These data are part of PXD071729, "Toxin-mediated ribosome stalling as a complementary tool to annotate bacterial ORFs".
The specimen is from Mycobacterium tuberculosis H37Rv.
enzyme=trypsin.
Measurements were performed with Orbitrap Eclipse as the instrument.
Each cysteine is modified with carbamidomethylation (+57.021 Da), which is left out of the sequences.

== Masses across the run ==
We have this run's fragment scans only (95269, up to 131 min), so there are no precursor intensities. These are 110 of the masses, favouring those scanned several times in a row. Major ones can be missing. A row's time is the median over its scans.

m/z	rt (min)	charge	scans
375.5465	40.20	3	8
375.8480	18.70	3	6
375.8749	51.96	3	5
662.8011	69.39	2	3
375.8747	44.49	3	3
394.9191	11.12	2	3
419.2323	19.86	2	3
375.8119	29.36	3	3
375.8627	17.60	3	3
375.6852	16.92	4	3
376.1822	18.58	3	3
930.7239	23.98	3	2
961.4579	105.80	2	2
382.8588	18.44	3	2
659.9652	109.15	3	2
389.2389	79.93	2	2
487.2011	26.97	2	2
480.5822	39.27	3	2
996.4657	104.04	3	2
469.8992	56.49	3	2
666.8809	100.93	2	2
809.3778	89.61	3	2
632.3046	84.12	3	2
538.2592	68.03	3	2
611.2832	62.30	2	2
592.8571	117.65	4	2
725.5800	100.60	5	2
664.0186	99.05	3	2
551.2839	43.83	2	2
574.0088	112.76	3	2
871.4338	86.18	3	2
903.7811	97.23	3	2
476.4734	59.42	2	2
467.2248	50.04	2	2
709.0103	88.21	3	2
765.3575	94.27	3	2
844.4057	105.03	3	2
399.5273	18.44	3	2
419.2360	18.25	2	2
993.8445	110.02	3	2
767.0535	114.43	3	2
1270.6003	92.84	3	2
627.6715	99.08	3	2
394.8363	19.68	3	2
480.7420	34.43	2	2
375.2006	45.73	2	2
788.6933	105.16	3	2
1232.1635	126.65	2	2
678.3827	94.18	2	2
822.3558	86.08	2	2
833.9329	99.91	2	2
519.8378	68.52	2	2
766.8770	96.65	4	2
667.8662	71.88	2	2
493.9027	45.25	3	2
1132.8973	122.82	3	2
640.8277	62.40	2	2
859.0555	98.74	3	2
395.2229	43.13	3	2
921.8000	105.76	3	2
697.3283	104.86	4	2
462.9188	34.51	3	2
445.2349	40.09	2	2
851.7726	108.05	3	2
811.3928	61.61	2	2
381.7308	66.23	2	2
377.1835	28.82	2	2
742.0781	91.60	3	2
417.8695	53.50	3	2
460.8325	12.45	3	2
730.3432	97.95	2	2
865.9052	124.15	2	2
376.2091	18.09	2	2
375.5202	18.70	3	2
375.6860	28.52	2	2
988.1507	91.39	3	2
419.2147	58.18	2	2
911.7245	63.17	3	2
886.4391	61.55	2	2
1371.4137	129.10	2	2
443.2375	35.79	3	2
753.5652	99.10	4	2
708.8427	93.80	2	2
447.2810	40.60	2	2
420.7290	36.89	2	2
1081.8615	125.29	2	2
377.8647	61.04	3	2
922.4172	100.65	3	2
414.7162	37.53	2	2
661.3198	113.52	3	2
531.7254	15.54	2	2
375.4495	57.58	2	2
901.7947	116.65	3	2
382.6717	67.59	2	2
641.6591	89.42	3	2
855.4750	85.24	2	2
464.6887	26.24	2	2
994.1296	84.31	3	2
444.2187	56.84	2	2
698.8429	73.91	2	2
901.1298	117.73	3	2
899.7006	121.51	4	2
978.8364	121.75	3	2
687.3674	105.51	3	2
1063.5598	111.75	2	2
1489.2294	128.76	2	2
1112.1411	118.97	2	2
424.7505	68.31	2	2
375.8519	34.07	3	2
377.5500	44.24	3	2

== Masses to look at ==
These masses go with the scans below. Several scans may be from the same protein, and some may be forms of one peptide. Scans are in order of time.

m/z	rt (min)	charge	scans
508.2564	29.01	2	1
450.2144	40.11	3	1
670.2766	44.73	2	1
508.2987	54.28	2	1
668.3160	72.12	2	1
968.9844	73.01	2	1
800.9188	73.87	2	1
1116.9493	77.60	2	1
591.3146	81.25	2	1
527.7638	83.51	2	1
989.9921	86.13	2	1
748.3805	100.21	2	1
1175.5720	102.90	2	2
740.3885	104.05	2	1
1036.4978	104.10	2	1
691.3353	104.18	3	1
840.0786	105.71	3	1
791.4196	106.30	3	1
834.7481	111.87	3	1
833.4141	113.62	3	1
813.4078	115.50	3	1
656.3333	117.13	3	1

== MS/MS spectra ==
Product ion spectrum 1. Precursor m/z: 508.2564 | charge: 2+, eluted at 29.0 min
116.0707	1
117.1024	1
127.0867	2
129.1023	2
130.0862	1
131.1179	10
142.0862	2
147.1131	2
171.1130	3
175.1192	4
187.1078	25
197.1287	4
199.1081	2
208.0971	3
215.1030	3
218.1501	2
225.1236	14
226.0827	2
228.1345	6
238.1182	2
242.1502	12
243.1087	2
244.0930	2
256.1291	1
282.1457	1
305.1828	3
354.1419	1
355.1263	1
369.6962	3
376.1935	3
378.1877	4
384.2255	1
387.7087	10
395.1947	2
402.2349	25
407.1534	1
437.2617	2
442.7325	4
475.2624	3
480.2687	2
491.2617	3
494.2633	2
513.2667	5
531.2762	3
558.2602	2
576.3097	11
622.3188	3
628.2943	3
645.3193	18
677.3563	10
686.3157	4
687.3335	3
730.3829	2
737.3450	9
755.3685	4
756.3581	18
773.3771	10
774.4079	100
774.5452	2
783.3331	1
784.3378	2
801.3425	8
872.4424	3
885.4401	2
Sequence: (ac)-TVQNEPSAK
Reliability: 0.99
Source protein: Protein Rv2204c (Rv2204c, P9WMN5)
Peak labels: 147.1131 y1 | 218.1501 y2 | 305.1828 y3 | 402.2349 y4 | 531.2762 y5 | 645.3193 y6 | 773.3771 y7 | 872.4424 y8 | 129.1023 y1-H2O | 130.0862 y1-NH3 | 384.2255 y4-H2O | 513.2667 y5-H2O | 628.2943 y6-NH3 | 755.3685 y7-H2O | 756.3581 y7-NH3 | 378.1877 y7-H2O++ | 225.1236 b2-H2O | 116.0707 a1 | 238.1182 internal-PSA-H2O | 256.1291 internal-PSA
Looks chimeric with: IQPTTVNSR (2+, m/z 508.28): 175.1192 y1 | 242.1502 b2 | 376.1935 y3 | 475.2624 y4 | 576.3097 y5 | 677.3563 y6 | 774.4079 y7

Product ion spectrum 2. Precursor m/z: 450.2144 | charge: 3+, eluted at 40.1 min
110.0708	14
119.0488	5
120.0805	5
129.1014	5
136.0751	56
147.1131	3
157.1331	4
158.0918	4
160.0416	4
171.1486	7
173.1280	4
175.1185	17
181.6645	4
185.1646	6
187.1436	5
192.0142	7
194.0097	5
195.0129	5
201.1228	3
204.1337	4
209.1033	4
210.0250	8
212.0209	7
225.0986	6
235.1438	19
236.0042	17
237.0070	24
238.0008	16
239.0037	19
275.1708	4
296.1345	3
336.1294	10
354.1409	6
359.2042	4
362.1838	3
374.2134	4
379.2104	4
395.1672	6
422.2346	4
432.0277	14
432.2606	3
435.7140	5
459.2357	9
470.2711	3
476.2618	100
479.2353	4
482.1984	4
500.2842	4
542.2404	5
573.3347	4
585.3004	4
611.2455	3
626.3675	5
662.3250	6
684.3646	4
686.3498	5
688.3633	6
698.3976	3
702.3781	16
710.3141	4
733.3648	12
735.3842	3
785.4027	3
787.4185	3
Sequence: YVESHAADPGFR
Reliability: 0.99
Source protein: tRNA N6-adenosine threonylcarbamoyltransferase (tsaD, P9WHT7)
Peak labels: 175.1185 y1 | 379.2104 y3 | 476.2618 y4 | 662.3250 y6 | 733.3648 y7 | 435.7140 y8++ | 479.2353 y9++ | 158.0918 y1-NH3 | 362.1838 y3-NH3 | 459.2357 y4-NH3 | 235.1438 a2 | 209.1033 internal-HA | 225.0986 internal-SH | 296.1345 internal-SHA | 336.1294 internal-ESH-H2O | 354.1409 internal-ESH | 395.1672 internal-HAAD | 110.0708 immonium H | 120.0805 immonium F | 136.0751 immonium Y

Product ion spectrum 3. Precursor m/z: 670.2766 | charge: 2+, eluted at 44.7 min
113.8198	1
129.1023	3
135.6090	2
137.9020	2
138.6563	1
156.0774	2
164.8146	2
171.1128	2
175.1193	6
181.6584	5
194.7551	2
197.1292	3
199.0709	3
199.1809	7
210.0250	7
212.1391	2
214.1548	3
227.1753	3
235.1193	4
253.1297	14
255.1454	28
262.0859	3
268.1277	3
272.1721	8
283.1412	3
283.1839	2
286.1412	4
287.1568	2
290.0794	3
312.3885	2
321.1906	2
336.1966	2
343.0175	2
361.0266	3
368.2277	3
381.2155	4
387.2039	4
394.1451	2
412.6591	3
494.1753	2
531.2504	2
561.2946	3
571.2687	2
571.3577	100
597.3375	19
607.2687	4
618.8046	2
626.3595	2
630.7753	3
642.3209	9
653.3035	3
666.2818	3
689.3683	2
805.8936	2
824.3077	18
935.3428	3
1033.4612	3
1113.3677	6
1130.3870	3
Sequence: ILCEPDDDEPH
Reliability: 0.99
Source protein: Uncharacterized protein Rv1945 (Rv1945, P9WLQ5)
Peak labels: 156.0774 y1 | 253.1297 y2 | 824.3077 y7 | 412.6591 y7++ | 1113.3677 y9 | 227.1753 b2 | 387.2039 b3 | 235.1193 y2-H2O | 935.3428 y8-H2O | 199.1809 a2

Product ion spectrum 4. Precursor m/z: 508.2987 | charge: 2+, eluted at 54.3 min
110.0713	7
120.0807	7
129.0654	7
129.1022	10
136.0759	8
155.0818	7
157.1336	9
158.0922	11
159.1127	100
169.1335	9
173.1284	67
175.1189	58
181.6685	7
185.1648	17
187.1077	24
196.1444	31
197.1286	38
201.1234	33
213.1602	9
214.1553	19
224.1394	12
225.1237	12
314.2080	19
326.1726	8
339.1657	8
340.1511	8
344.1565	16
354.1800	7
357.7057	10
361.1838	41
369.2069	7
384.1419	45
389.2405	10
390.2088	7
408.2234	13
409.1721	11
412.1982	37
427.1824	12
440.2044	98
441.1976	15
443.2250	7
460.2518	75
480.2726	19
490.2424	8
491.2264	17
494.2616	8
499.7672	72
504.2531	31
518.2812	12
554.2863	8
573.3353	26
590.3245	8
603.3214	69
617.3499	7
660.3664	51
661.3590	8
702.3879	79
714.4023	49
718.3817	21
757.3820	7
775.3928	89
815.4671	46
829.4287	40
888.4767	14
Sequence: SLIVVNGSAR
Reliability: 0.90
Alternatives: VTLERLER, 0.05
Another sequence also explains some of the peaks.
Peak labels for the first candidate: 175.1189 y1 | 390.2088 y4 | 504.2531 y5 | 603.3214 y6 | 702.3879 y7 | 815.4671 y8 | 201.1234 b2 | 314.2080 b3 | 158.0922 y1-NH3 | 173.1284 a2
Looks chimeric with: QLDSIVGER (2+, m/z 508.77): 361.1838 y3 | 460.2518 y4 | 573.3353 y5 | 660.3664 y6 | 775.3928 y7 | 888.4767 y8

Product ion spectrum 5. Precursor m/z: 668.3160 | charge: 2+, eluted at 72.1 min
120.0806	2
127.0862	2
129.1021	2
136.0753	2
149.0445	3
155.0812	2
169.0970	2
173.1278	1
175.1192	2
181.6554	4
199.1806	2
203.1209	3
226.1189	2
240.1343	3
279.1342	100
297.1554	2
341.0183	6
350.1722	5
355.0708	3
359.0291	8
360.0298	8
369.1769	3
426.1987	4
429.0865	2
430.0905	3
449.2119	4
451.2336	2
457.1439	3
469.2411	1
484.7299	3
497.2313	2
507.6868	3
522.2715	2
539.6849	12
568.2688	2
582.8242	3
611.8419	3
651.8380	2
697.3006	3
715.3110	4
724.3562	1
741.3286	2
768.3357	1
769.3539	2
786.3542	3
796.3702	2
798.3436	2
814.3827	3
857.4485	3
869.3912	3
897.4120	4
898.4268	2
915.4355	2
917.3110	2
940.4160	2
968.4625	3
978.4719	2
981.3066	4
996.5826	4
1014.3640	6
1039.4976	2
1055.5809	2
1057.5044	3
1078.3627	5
Sequence: GPAAESMAVTAAPY
Reliability: 0.99
Source protein: Transporter PPE51 (PPE51, P9WHY3)
Peak labels: 279.1342 y2 | 350.1722 y3 | 155.0812 b2 | 226.1189 b3 | 297.1554 b4 | 426.1987 b5 | 715.3110 b8 | 814.3827 b9 | 915.4355 b10 | 1057.5044 b12 | 697.3006 b8-H2O | 796.3702 b9-H2O | 897.4120 b10-H2O | 968.4625 b11-H2O | 1039.4976 b12-H2O | 127.0862 a2 | 169.0970 internal-PA | 240.1343 internal-PAA | 369.1769 internal-PAAE | 136.0753 immonium Y

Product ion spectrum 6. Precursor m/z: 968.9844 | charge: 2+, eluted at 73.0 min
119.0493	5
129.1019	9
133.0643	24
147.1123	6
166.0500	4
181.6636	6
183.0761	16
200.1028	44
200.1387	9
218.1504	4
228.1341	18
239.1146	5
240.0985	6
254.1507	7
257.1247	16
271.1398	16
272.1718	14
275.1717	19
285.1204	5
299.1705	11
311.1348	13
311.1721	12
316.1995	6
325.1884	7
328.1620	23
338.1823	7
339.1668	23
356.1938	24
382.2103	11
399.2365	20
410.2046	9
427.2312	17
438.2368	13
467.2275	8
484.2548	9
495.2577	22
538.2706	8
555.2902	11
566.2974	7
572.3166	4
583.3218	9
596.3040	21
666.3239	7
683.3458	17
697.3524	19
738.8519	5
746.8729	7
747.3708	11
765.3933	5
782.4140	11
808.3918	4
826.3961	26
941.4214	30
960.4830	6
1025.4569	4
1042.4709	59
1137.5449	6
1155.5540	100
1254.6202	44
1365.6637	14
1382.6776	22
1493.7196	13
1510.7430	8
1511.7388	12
Sequence: AQAGVQQVLTDETTGYGAK
Reliability: 0.99
Source protein: Uncharacterized protein Rv2091c (Rv2091c, P9WLJ5)
Peak labels: 147.1123 y1 | 218.1504 y2 | 275.1717 y3 | 438.2368 y4 | 495.2577 y5 | 596.3040 y6 | 697.3524 y7 | 826.3961 y8 | 941.4214 y9 | 1042.4709 y10 | 1155.5540 y11 | 1254.6202 y12 | 1382.6776 y13 | 1510.7430 y14 | 200.1028 b2 | 271.1398 b3 | 328.1620 b4 | 427.2312 b5 | 555.2902 b6 | 683.3458 b7 | 782.4140 b8 | 129.1019 y1-H2O | 200.1387 y2-H2O | 808.3918 y8-H2O | 1137.5449 y11-H2O | 1365.6637 y13-NH3 | 1493.7196 y14-NH3 | 746.8729 y14-H2O++ | 183.0761 b2-NH3 | 311.1348 b4-NH3 | 410.2046 b5-NH3 | 666.3239 b7-NH3 | 765.3933 b8-NH3 | 399.2365 a5 | 960.4830 prec-NH3++ | 228.1341 internal-VQ | 257.1247 internal-QQ | 356.1938 internal-VQQ | 747.3708 y14-H2O++ isotope | 1511.7388 y14 isotope

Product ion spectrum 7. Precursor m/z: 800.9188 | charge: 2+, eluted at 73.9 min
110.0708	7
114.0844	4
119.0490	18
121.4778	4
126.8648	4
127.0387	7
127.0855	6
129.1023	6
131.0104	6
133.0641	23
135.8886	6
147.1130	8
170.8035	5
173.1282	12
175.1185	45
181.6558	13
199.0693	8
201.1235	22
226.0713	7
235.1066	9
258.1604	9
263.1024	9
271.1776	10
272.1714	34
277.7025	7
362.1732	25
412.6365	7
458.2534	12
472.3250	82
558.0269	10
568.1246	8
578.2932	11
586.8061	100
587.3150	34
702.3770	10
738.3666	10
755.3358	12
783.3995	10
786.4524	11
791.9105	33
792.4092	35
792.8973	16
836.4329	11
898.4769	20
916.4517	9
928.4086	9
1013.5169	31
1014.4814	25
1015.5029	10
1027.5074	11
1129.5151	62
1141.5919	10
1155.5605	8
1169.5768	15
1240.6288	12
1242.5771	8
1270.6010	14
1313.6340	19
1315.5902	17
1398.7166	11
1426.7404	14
Sequence: SLLDQEGRDDLALR
Reliability: 0.99
Source protein: Protein Rv2204c (Rv2204c, P9WMN5)
Peak labels: 175.1185 y1 | 472.3250 y4 | 702.3770 y6 | 458.2534 y8++ | 586.8061 y10++ | 201.1235 b2 | 1014.4814 b9 | 1129.5151 b10 | 1313.6340 b12 | 271.1776 y2-NH3 | 898.4769 y8-NH3 | 1027.5074 y9-NH3 | 1155.5605 y10-NH3 | 578.2932 y10-NH3++ | 1270.6010 y11-NH3 | 173.1282 a2 | 791.9105 prec-H2O++ | 792.4092 prec-NH3++

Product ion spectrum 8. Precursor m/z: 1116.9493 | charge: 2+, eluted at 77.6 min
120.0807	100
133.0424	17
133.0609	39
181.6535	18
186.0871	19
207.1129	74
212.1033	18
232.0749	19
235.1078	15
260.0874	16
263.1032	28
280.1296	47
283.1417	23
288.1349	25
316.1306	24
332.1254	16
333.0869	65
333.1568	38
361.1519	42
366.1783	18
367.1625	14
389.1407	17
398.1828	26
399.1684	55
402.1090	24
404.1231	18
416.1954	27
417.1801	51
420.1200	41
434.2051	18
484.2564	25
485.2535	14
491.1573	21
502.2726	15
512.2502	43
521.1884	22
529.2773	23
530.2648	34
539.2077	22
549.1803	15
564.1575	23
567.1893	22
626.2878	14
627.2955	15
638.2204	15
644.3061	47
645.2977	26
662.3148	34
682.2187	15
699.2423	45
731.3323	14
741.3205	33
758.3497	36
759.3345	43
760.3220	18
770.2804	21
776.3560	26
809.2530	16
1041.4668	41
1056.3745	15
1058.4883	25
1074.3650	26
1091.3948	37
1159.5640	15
Sequence: QGFTIDNPNATGSCACGDSFN
Reliability: 0.99
Source protein: Protein Rv2204c (Rv2204c, P9WMN5)
Peak labels: 133.0609 y1 | 280.1296 y2 | 367.1625 y3 | 539.2077 y5 | 699.2423 y6 | 770.2804 y7 | 1074.3650 y10 | 186.0871 b2 | 333.1568 b3 | 434.2051 b4 | 662.3148 b6 | 776.3560 b7 | 1058.4883 b10 | 263.1032 y2-NH3 | 682.2187 y6-NH3 | 316.1306 b3-NH3 | 416.1954 b4-H2O | 417.1801 b4-NH3 | 529.2773 b5-H2O | 530.2648 b5-NH3 | 644.3061 b6-H2O | 645.2977 b6-NH3 | 758.3497 b7-H2O | 759.3345 b7-NH3 | 1041.4668 b10-NH3 | 207.1129 internal-SF-CO | 212.1033 internal-NP | 232.0749 internal-CA | 235.1078 internal-SF | 260.0874 internal-GDS | 283.1417 internal-PNA | 333.0869 internal-CGD | 404.1231 internal-ACGD | 420.1200 internal-CGDS | 120.0807 immonium F | 133.0424 immonium C(cam)

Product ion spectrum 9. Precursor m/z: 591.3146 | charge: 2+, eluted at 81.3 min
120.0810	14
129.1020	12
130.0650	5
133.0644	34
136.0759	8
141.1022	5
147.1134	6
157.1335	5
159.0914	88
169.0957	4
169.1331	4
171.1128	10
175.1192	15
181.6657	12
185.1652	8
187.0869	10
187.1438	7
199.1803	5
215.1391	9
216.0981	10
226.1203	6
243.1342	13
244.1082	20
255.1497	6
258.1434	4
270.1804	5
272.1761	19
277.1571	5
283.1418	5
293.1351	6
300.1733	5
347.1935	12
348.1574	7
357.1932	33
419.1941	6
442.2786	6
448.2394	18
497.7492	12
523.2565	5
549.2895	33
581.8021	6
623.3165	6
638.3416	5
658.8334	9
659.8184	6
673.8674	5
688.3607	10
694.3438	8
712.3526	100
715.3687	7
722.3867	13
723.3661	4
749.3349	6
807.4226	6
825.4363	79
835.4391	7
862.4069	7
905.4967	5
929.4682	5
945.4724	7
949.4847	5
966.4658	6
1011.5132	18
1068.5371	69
Sequence: IGWLYTTAEK
Reliability: 0.99
Source protein: Transporter PPE51 (PPE51, P9WHY3)
Peak labels: 147.1134 y1 | 347.1935 y3 | 448.2394 y4 | 549.2895 y5 | 712.3526 y6 | 825.4363 y7 | 1011.5132 y8 | 1068.5371 y9 | 171.1128 b2 | 357.1932 b3 | 835.4391 b7 | 129.1020 y1-H2O | 258.1434 y2-H2O | 694.3438 y6-H2O | 807.4226 y7-H2O | 497.7492 y8-NH3++ | 244.1082 internal-GW | 272.1761 internal-WL-CO | 277.1571 internal-LY | 300.1733 internal-WL | 136.0759 immonium Y | 159.0914 immonium W

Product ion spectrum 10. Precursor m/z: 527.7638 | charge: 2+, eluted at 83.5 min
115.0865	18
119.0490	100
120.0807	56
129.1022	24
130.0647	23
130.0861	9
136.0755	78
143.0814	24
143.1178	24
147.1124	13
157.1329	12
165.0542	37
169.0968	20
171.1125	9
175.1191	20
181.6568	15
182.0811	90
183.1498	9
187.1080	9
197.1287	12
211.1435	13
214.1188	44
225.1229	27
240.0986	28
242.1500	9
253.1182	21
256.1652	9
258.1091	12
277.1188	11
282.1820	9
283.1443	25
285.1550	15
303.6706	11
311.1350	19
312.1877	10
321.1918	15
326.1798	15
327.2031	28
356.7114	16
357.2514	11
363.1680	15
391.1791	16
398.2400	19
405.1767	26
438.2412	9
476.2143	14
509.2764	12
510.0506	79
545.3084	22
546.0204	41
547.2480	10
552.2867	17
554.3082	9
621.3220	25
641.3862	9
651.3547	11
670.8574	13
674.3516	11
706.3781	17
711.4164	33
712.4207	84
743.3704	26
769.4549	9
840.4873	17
Sequence: AAALAFEQAY
Reliability: 0.99
Source protein: Transporter PPE51 (PPE51, P9WHY3)
Peak labels: 182.0811 y1 | 253.1182 y2 | 143.0814 b2 | 214.1188 b3 | 327.2031 b4 | 398.2400 b5 | 545.3084 b6 | 674.3516 b7 | 363.1680 y3-H2O | 115.0865 a2 | 256.1652 internal-AAL | 405.1767 internal-FEQ | 476.2143 internal-AFEQ | 120.0807 immonium F | 136.0755 immonium Y

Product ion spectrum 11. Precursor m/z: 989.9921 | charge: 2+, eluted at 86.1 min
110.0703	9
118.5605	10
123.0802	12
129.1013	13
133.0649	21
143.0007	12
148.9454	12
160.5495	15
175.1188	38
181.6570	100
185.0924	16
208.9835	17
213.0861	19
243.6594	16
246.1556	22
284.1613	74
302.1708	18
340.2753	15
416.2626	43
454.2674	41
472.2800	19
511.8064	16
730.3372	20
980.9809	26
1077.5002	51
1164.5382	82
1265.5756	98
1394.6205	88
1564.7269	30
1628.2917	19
Sequence: TTVLGIETSCDETGVGIAR
Reliability: 0.99
Source protein: tRNA N6-adenosine threonylcarbamoyltransferase (tsaD, P9WHT7)
Peak labels: 175.1188 y1 | 246.1556 y2 | 416.2626 y4 | 1077.5002 y10 | 1164.5382 y11 | 1265.5756 y12 | 1394.6205 y13 | 1564.7269 y15 | 302.1708 b3 | 472.2800 b5 | 185.0924 b2-H2O | 284.1613 b3-H2O | 454.2674 b5-H2O | 980.9809 prec-H2O++

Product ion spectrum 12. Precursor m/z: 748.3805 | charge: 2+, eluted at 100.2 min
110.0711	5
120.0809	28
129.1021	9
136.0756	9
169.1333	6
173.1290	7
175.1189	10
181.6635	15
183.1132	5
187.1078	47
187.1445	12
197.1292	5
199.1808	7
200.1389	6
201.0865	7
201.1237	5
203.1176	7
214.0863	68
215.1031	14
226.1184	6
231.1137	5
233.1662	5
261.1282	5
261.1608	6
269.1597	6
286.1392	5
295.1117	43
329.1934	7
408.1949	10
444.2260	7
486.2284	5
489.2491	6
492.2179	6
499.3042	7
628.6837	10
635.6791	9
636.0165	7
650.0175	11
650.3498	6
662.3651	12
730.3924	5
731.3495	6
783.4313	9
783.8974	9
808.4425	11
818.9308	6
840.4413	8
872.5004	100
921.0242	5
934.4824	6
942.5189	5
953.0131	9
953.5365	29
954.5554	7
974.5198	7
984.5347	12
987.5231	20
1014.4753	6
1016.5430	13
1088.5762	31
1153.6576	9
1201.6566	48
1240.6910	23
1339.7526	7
Sequence: FM(ox)LTDPIYGLGPR
Reliability: 0.90
Source protein: Uncharacterized protein Rv2581c (Rv2581c, P9WMW3)
Peak labels: 175.1189 y1 | 329.1934 y3 | 499.3042 y5 | 662.3651 y6 | 872.5004 y8 | 987.5231 y9 | 1088.5762 y10 | 1201.6566 y11 | 295.1117 b2 | 408.1949 b3 | 231.1137 b2-CH4SO | 120.0809 immonium F | 136.0756 immonium Y

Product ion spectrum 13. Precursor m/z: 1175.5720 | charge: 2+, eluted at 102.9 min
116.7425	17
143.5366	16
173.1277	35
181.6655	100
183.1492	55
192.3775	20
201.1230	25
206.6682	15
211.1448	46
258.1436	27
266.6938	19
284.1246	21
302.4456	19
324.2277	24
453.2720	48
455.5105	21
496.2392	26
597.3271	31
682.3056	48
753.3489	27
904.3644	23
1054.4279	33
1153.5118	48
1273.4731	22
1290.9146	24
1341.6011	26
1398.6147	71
Sequence: SLGEPIIELGSTVDDAAGEAYDK
Reliability: 0.90
Source protein: tRNA N6-adenosine threonylcarbamoyltransferase (tsaD, P9WHT7)
Peak labels: 496.2392 y4 | 682.3056 y6 | 753.3489 y7 | 1054.4279 y10 | 1153.5118 y11 | 1341.6011 y13 | 1398.6147 y14 | 201.1230 b2 | 258.1436 b3 | 597.3271 b6 | 173.1277 a2 | 183.1492 internal-PI-CO | 211.1448 internal-PI | 284.1246 internal-GEP | 324.2277 internal-PII | 453.2720 internal-EPII

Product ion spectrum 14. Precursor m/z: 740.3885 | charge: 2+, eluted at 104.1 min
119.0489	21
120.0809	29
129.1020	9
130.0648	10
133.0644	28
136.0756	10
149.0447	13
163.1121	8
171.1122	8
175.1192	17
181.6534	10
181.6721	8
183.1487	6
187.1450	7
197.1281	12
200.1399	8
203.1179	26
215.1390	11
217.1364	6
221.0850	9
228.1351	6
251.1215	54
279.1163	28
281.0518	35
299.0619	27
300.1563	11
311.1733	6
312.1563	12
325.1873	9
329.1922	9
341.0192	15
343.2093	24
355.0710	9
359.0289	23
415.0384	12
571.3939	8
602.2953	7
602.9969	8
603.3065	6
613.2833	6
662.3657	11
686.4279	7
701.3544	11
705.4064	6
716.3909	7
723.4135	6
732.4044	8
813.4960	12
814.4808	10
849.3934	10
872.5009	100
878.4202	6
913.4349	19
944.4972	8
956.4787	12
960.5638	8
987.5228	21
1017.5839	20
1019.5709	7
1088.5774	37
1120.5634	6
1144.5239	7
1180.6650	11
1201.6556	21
Against scan 12, the neutral mass is about 15.98 Da lighter. Shared peaks include scan 12's y1, y3, y6, y8, y9, y10 and y11.
Sequence: FMLTDPIYGLGPR
Reliability: 0.99
Source protein: Uncharacterized protein Rv2581c (Rv2581c, P9WMW3)
Peak labels: 175.1192 y1 | 329.1922 y3 | 662.3657 y6 | 872.5009 y8 | 987.5228 y9 | 1088.5774 y10 | 1201.6556 y11 | 279.1163 b2 | 251.1215 a2 | 228.1351 internal-GLG | 325.1873 internal-GLGP | 120.0809 immonium F | 136.0756 immonium Y
Looks chimeric with: CAAGAISAFLLTEPDVGSDPAR (3+, m/z 740.03): 343.2093 y3 | 701.3544 y7 | 849.3934 b9 | 913.4349 y9

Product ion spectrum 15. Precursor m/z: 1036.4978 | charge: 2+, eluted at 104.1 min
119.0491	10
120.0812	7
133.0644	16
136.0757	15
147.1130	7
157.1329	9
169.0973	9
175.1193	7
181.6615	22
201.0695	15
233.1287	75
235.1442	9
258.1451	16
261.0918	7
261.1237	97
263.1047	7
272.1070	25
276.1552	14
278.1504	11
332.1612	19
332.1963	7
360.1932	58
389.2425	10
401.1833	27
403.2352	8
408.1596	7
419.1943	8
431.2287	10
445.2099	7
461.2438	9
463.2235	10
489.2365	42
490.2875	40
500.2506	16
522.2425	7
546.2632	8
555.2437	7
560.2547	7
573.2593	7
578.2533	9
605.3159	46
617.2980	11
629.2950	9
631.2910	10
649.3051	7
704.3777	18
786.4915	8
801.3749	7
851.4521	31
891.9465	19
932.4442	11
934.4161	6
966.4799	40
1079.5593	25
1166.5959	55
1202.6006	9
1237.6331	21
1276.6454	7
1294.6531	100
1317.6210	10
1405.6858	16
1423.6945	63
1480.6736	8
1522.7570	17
Sequence: MSAPYVEGASIDFVDTIEK
Reliability: 0.99
Source protein: Protein Rv2204c (Rv2204c, P9WMN5)
Peak labels: 147.1130 y1 | 276.1552 y2 | 389.2425 y3 | 490.2875 y4 | 605.3159 y5 | 704.3777 y6 | 851.4521 y7 | 966.4799 y8 | 1079.5593 y9 | 1166.5959 y10 | 1237.6331 y11 | 1294.6531 y12 | 1423.6945 y13 | 1522.7570 y14 | 891.9465 y16++ | 649.3051 b6 | 258.1451 y2-H2O | 1276.6454 y12-H2O | 1405.6858 y13-H2O | 201.0695 b2-H2O | 272.1070 b3-H2O | 631.2910 b6-H2O | 169.0973 internal-AP | 233.1287 internal-PY-CO | 261.1237 internal-PY | 263.1047 internal-DF | 332.1612 internal-APY | 360.1932 internal-PYV | 419.1943 internal-SAPY | 431.2287 internal-APYV | 489.2365 internal-PYVE | 617.2980 internal-PYVEGA | 120.0812 immonium F | 136.0757 immonium Y

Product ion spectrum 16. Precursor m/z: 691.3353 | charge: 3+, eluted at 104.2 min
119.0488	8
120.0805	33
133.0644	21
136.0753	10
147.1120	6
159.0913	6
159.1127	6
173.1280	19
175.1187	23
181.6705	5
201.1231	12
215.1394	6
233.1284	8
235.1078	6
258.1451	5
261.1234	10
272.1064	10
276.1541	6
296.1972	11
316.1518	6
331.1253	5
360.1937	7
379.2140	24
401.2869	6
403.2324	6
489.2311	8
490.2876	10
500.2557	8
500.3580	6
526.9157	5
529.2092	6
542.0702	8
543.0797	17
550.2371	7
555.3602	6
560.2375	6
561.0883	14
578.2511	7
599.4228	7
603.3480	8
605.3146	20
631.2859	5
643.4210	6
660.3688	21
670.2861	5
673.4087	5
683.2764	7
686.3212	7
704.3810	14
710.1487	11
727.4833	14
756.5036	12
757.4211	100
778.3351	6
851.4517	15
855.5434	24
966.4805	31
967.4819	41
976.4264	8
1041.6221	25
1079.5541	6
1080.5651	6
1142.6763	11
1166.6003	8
The same neutral mass as scan 15, in a different charge state and at about the same time. The peaks in common include that scan's y2, y4, y5, y6, y7, y8, y9 and y10.
Sequence: MSAPYVEGASIDFVDTIEK
Reliability: 0.99
Source protein: Protein Rv2204c (Rv2204c, P9WMN5)
Peak labels: 147.1120 y1 | 276.1541 y2 | 490.2876 y4 | 605.3146 y5 | 704.3810 y6 | 851.4517 y7 | 966.4805 y8 | 1079.5541 y9 | 1166.6003 y10 | 550.2371 b5 | 778.3351 b7 | 258.1451 y2-H2O | 272.1064 b3-H2O | 631.2859 b6-H2O | 316.1518 internal-SID | 360.1937 internal-PYV | 489.2311 internal-PYVE | 120.0805 immonium F | 136.0753 immonium Y | 1080.5651 y9 isotope

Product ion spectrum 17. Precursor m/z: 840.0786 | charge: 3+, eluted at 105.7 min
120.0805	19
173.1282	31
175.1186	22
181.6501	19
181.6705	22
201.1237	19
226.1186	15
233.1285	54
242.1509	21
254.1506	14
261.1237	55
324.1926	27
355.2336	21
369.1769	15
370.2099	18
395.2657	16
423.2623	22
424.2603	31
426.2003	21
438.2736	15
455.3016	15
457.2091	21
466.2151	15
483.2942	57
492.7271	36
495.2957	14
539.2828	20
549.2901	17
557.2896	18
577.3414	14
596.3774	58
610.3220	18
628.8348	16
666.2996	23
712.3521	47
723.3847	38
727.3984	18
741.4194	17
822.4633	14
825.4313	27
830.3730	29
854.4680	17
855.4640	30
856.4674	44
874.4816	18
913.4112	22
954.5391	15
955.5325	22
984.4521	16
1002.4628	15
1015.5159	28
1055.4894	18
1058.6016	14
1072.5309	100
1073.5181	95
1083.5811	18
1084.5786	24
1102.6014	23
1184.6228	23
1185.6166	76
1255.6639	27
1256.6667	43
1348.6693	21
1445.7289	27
Against scan 9, this peptide measures about 1336.60 Da heavier. The peaks in common include that scan's y5, y6 and y7.
Sequence: GPAAESM(ox)AVTAAPYIGW(kyn)LYTTAEK
Reliability: 0.90
Source protein: Transporter PPE51 (PPE51, P9WHY3)
Peak labels: 549.2901 y5 | 712.3521 y6 | 825.4313 y7 | 1015.5159 y8 | 1072.5309 y9 | 1185.6166 y10 | 1348.6693 y11 | 1445.7289 y12 | 226.1186 b3 | 426.2003 b5 | 830.3730 b9 | 1002.4628 b11 | 913.4112 b10-H2O | 984.4521 b11-H2O | 1055.4894 b12-H2O | 369.1769 internal-PAAE

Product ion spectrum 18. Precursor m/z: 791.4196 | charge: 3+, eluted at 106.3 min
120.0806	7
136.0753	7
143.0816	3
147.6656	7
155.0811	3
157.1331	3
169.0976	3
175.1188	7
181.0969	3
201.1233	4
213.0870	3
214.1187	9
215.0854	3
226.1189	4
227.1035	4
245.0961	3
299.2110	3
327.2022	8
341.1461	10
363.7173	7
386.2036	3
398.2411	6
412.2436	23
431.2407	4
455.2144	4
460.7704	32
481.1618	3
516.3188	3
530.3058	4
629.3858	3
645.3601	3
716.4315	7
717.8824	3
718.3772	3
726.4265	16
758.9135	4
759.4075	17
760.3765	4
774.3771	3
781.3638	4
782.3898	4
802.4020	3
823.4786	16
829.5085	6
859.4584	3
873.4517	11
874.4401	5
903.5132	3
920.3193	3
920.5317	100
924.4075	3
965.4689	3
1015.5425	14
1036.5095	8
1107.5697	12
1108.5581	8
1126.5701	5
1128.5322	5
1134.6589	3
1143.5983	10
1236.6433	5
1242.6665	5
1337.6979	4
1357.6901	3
Compared with scan 10, this peptide measures about 1317.72 Da heavier. The peaks in common include that scan's b2, b3, b4 and b5.
Sequence: AAALAFEQAYAMTLPPPVVAANR
Reliability: 0.99
Source protein: Transporter PPE51 (PPE51, P9WHY3)
Peak labels: 175.1188 y1 | 431.2407 y4 | 530.3058 y5 | 726.4265 y7 | 363.7173 y7++ | 823.4786 y8 | 412.2436 y8++ | 920.5317 y9 | 460.7704 y9++ | 1134.6589 y11 | 143.0816 b2 | 214.1187 b3 | 327.2022 b4 | 398.2411 b5 | 873.4517 b9 | 1036.5095 b10 | 903.5132 y9-NH3 | 120.0806 immonium F | 136.0753 immonium Y

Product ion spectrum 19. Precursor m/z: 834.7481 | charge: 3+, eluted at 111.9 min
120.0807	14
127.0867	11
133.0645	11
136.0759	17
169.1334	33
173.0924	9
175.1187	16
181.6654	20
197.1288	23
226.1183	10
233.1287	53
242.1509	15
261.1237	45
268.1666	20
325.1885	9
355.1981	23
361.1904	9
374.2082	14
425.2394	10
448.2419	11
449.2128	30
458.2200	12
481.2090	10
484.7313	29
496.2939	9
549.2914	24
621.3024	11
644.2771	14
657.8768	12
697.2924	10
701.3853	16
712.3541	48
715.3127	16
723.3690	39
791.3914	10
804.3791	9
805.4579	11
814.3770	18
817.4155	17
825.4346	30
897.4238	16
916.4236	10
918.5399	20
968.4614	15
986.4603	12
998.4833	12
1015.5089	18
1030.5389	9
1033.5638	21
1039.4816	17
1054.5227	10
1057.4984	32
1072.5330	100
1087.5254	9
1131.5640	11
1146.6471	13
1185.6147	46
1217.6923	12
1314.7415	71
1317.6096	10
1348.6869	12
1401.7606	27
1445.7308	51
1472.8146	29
Compared with scan 17, this peptide measures about 15.99 Da lighter. The peaks in common include scan 17's y5, y6, y7, y8, y9, y10, y11 and y12. Shifted by that mass: that scan's b9 to 814.3770, b11 to 986.4603.
Sequence: GPAAESMAVTAAPYIGW(kyn)LYTTAEK
Reliability: 0.90
Source protein: Transporter PPE51 (PPE51, P9WHY3)
Peak labels: 448.2419 y4 | 549.2914 y5 | 712.3541 y6 | 825.4346 y7 | 1015.5089 y8 | 1072.5330 y9 | 1185.6147 y10 | 1348.6869 y11 | 1445.7308 y12 | 723.3690 y12++ | 226.1183 b3 | 644.2771 b7 | 715.3127 b8 | 814.3770 b9 | 986.4603 b11 | 1057.4984 b12 | 1317.6096 b14 | 998.4833 y8-NH3 | 1054.5227 y9-H2O | 697.2924 b8-H2O | 897.4238 b10-H2O | 968.4614 b11-H2O | 1039.4816 b12-H2O | 127.0867 a2 | 173.0924 internal-TA | 233.1287 internal-PY-CO | 261.1237 internal-PY | 374.2082 internal-PYI | 621.3024 internal-PYIGW(kyn) | 136.0759 immonium Y

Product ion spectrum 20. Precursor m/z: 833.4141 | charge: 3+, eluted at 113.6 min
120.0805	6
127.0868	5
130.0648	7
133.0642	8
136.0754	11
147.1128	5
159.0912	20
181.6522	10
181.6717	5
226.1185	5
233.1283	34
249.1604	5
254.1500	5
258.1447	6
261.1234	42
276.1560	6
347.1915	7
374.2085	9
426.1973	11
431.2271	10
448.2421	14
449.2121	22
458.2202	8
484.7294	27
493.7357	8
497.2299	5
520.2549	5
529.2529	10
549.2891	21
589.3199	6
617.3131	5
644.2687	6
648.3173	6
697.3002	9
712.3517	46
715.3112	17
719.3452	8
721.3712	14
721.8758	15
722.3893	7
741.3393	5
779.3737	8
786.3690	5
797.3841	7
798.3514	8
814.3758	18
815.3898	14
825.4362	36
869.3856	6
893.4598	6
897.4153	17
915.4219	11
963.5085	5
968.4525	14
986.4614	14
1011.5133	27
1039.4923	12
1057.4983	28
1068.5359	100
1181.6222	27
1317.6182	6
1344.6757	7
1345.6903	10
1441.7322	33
Relative to scan 19, the neutral mass is about 4.00 Da lighter. The peaks in common include that scan's b9, b11, b12, b14, y4, y5, y6 and y7. Shifted by that mass: that scan's y8 to 1011.5133, y9 to 1068.5359, y10 to 1181.6222, y11 to 1344.6757, y12 to 1441.7322.
Sequence: GPAAESMAVTAAPYIGWLYTTAEK
Reliability: 0.99
Source protein: Transporter PPE51 (PPE51, P9WHY3)
Peak labels: 147.1128 y1 | 276.1560 y2 | 347.1915 y3 | 448.2421 y4 | 549.2891 y5 | 712.3517 y6 | 825.4362 y7 | 1011.5133 y8 | 1068.5359 y9 | 1181.6222 y10 | 1344.6757 y11 | 1441.7322 y12 | 721.3712 y12++ | 226.1185 b3 | 426.1973 b5 | 644.2687 b7 | 715.3112 b8 | 814.3758 b9 | 915.4219 b10 | 986.4614 b11 | 1057.4983 b12 | 1317.6182 b14 | 258.1447 y2-H2O | 697.3002 b8-H2O | 897.4153 b10-H2O | 968.4525 b11-H2O | 1039.4923 b12-H2O | 127.0868 a2 | 233.1283 internal-PY-CO | 261.1234 internal-PY | 374.2085 internal-PYI | 431.2271 internal-PYIG | 520.2549 internal-YIGW | 136.0754 immonium Y | 159.0912 immonium W | 721.8758 y12++ isotope | 1345.6903 y11 isotope

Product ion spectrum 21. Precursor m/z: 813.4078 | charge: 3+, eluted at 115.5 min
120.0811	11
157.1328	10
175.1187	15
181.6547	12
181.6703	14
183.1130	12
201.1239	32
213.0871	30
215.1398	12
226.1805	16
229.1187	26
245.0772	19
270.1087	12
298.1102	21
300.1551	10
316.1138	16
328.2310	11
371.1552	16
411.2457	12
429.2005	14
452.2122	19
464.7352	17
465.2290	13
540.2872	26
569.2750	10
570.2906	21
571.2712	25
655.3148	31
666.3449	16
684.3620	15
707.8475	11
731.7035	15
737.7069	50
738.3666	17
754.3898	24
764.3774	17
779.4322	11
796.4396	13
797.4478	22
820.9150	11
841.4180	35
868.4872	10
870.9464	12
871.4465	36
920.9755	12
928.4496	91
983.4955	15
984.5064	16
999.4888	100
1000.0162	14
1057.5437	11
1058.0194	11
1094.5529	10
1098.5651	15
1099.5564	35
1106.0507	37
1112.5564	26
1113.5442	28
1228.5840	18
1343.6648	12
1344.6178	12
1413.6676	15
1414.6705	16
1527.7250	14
Sequence: LDPDGTVTLLADEVASSVDEHVR
Reliability: 0.99
Source protein: tRNA N6-adenosine threonylcarbamoyltransferase (tsaD, P9WHT7)
Peak labels: 175.1187 y1 | 411.2457 y3 | 540.2872 y4 | 655.3148 y5 | 754.3898 y6 | 841.4180 y7 | 928.4496 y8 | 464.7352 y8++ | 999.4888 y9 | 1098.5651 y10 | 1413.6676 y13 | 870.9464 y16++ | 229.1187 b2 | 201.1239 a2 | 270.1087 internal-PDG | 300.1551 internal-LAD | 316.1138 internal-ADE | 371.1552 internal-PDGT | 429.2005 internal-LADE | 571.2712 internal-PDGTVT | 1414.6705 y13 isotope

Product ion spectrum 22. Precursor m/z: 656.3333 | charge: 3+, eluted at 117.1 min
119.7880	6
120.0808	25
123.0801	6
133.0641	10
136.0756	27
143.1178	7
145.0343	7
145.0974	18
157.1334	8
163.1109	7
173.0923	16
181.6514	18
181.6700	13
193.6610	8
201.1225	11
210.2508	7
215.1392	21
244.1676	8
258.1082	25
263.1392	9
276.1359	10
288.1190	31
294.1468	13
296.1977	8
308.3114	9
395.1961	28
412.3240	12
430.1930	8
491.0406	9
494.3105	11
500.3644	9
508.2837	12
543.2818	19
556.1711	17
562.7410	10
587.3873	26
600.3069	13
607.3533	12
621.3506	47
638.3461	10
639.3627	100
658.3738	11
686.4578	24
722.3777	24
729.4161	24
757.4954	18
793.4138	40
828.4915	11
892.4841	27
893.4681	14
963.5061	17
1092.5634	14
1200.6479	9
Sequence: TADIAAGFQEAVADVLTM(ox)K
Reliability: 0.99
Source protein: tRNA N6-adenosine threonylcarbamoyltransferase (tsaD, P9WHT7)
Peak labels: 294.1468 y2 | 395.1961 y3 | 508.2837 y4 | 607.3533 y5 | 722.3777 y6 | 793.4138 y7 | 892.4841 y8 | 963.5061 y9 | 1092.5634 y10 | 173.0923 b2 | 288.1190 b3 | 543.2818 b6 | 600.3069 b7 | 276.1359 y2-H2O | 658.3738 y6-CH4SO | 729.4161 y7-CH4SO | 145.0974 a2 | 120.0808 immonium F

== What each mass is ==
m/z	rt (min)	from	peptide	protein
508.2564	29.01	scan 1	(ac)-TVQNEPSAK	Rv2204c
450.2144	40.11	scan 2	YVESHAADPGFR	tsaD
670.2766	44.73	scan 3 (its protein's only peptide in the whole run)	ILCEPDDDEPH	Rv1945 (rests on one peptide)
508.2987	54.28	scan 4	SLIVVNGSAR	-
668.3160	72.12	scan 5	GPAAESMAVTAAPY	PPE51
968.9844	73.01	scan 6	AQAGVQQVLTDETTGYGAK	Rv2091c
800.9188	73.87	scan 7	SLLDQEGRDDLALR	Rv2204c
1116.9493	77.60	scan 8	QGFTIDNPNATGSCACGDSFN	Rv2204c
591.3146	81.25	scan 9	IGWLYTTAEK	PPE51
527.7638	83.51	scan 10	AAALAFEQAY	PPE51
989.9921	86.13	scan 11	TTVLGIETSCDETGVGIAR	tsaD
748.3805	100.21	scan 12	FM(ox)LTDPIYGLGPR	Rv2581c
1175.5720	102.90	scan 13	SLGEPIIELGSTVDDAAGEAYDK	tsaD
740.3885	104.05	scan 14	FMLTDPIYGLGPR	Rv2581c
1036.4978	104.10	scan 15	MSAPYVEGASIDFVDTIEK	Rv2204c
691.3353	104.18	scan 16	MSAPYVEGASIDFVDTIEK	Rv2204c
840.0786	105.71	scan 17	GPAAESM(ox)AVTAAPYIGW(kyn)LYTTAEK	PPE51
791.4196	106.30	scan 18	AAALAFEQAYAMTLPPPVVAANR	PPE51
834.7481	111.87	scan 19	GPAAESMAVTAAPYIGW(kyn)LYTTAEK	PPE51
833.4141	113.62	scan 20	GPAAESMAVTAAPYIGWLYTTAEK	PPE51
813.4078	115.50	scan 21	LDPDGTVTLLADEVASSVDEHVR	tsaD
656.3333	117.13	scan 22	TADIAAGFQEAVADVLTM(ox)K	tsaD

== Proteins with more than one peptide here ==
- Scans 1, 7, 8, 15 and 16: 4 peptides of Protein Rv2204c (Rv2204c, P9WMN5). These scans cover residues 2-10, 26-39 and 79-118 of its 118 residues.
- Scans 2, 11, 13, 21 and 22: 5 peptides of tRNA N6-adenosine threonylcarbamoyltransferase (tsaD, P9WHT7). These scans cover residues 2-43, 149-171 and 226-256 of its 344 residues.
- Scans 5, 9, 10, 17, 18, 19 and 20: 5 peptides of Transporter PPE51 (PPE51, P9WHY3). These scans cover residues 59-82 and 92-114 of its 380 residues.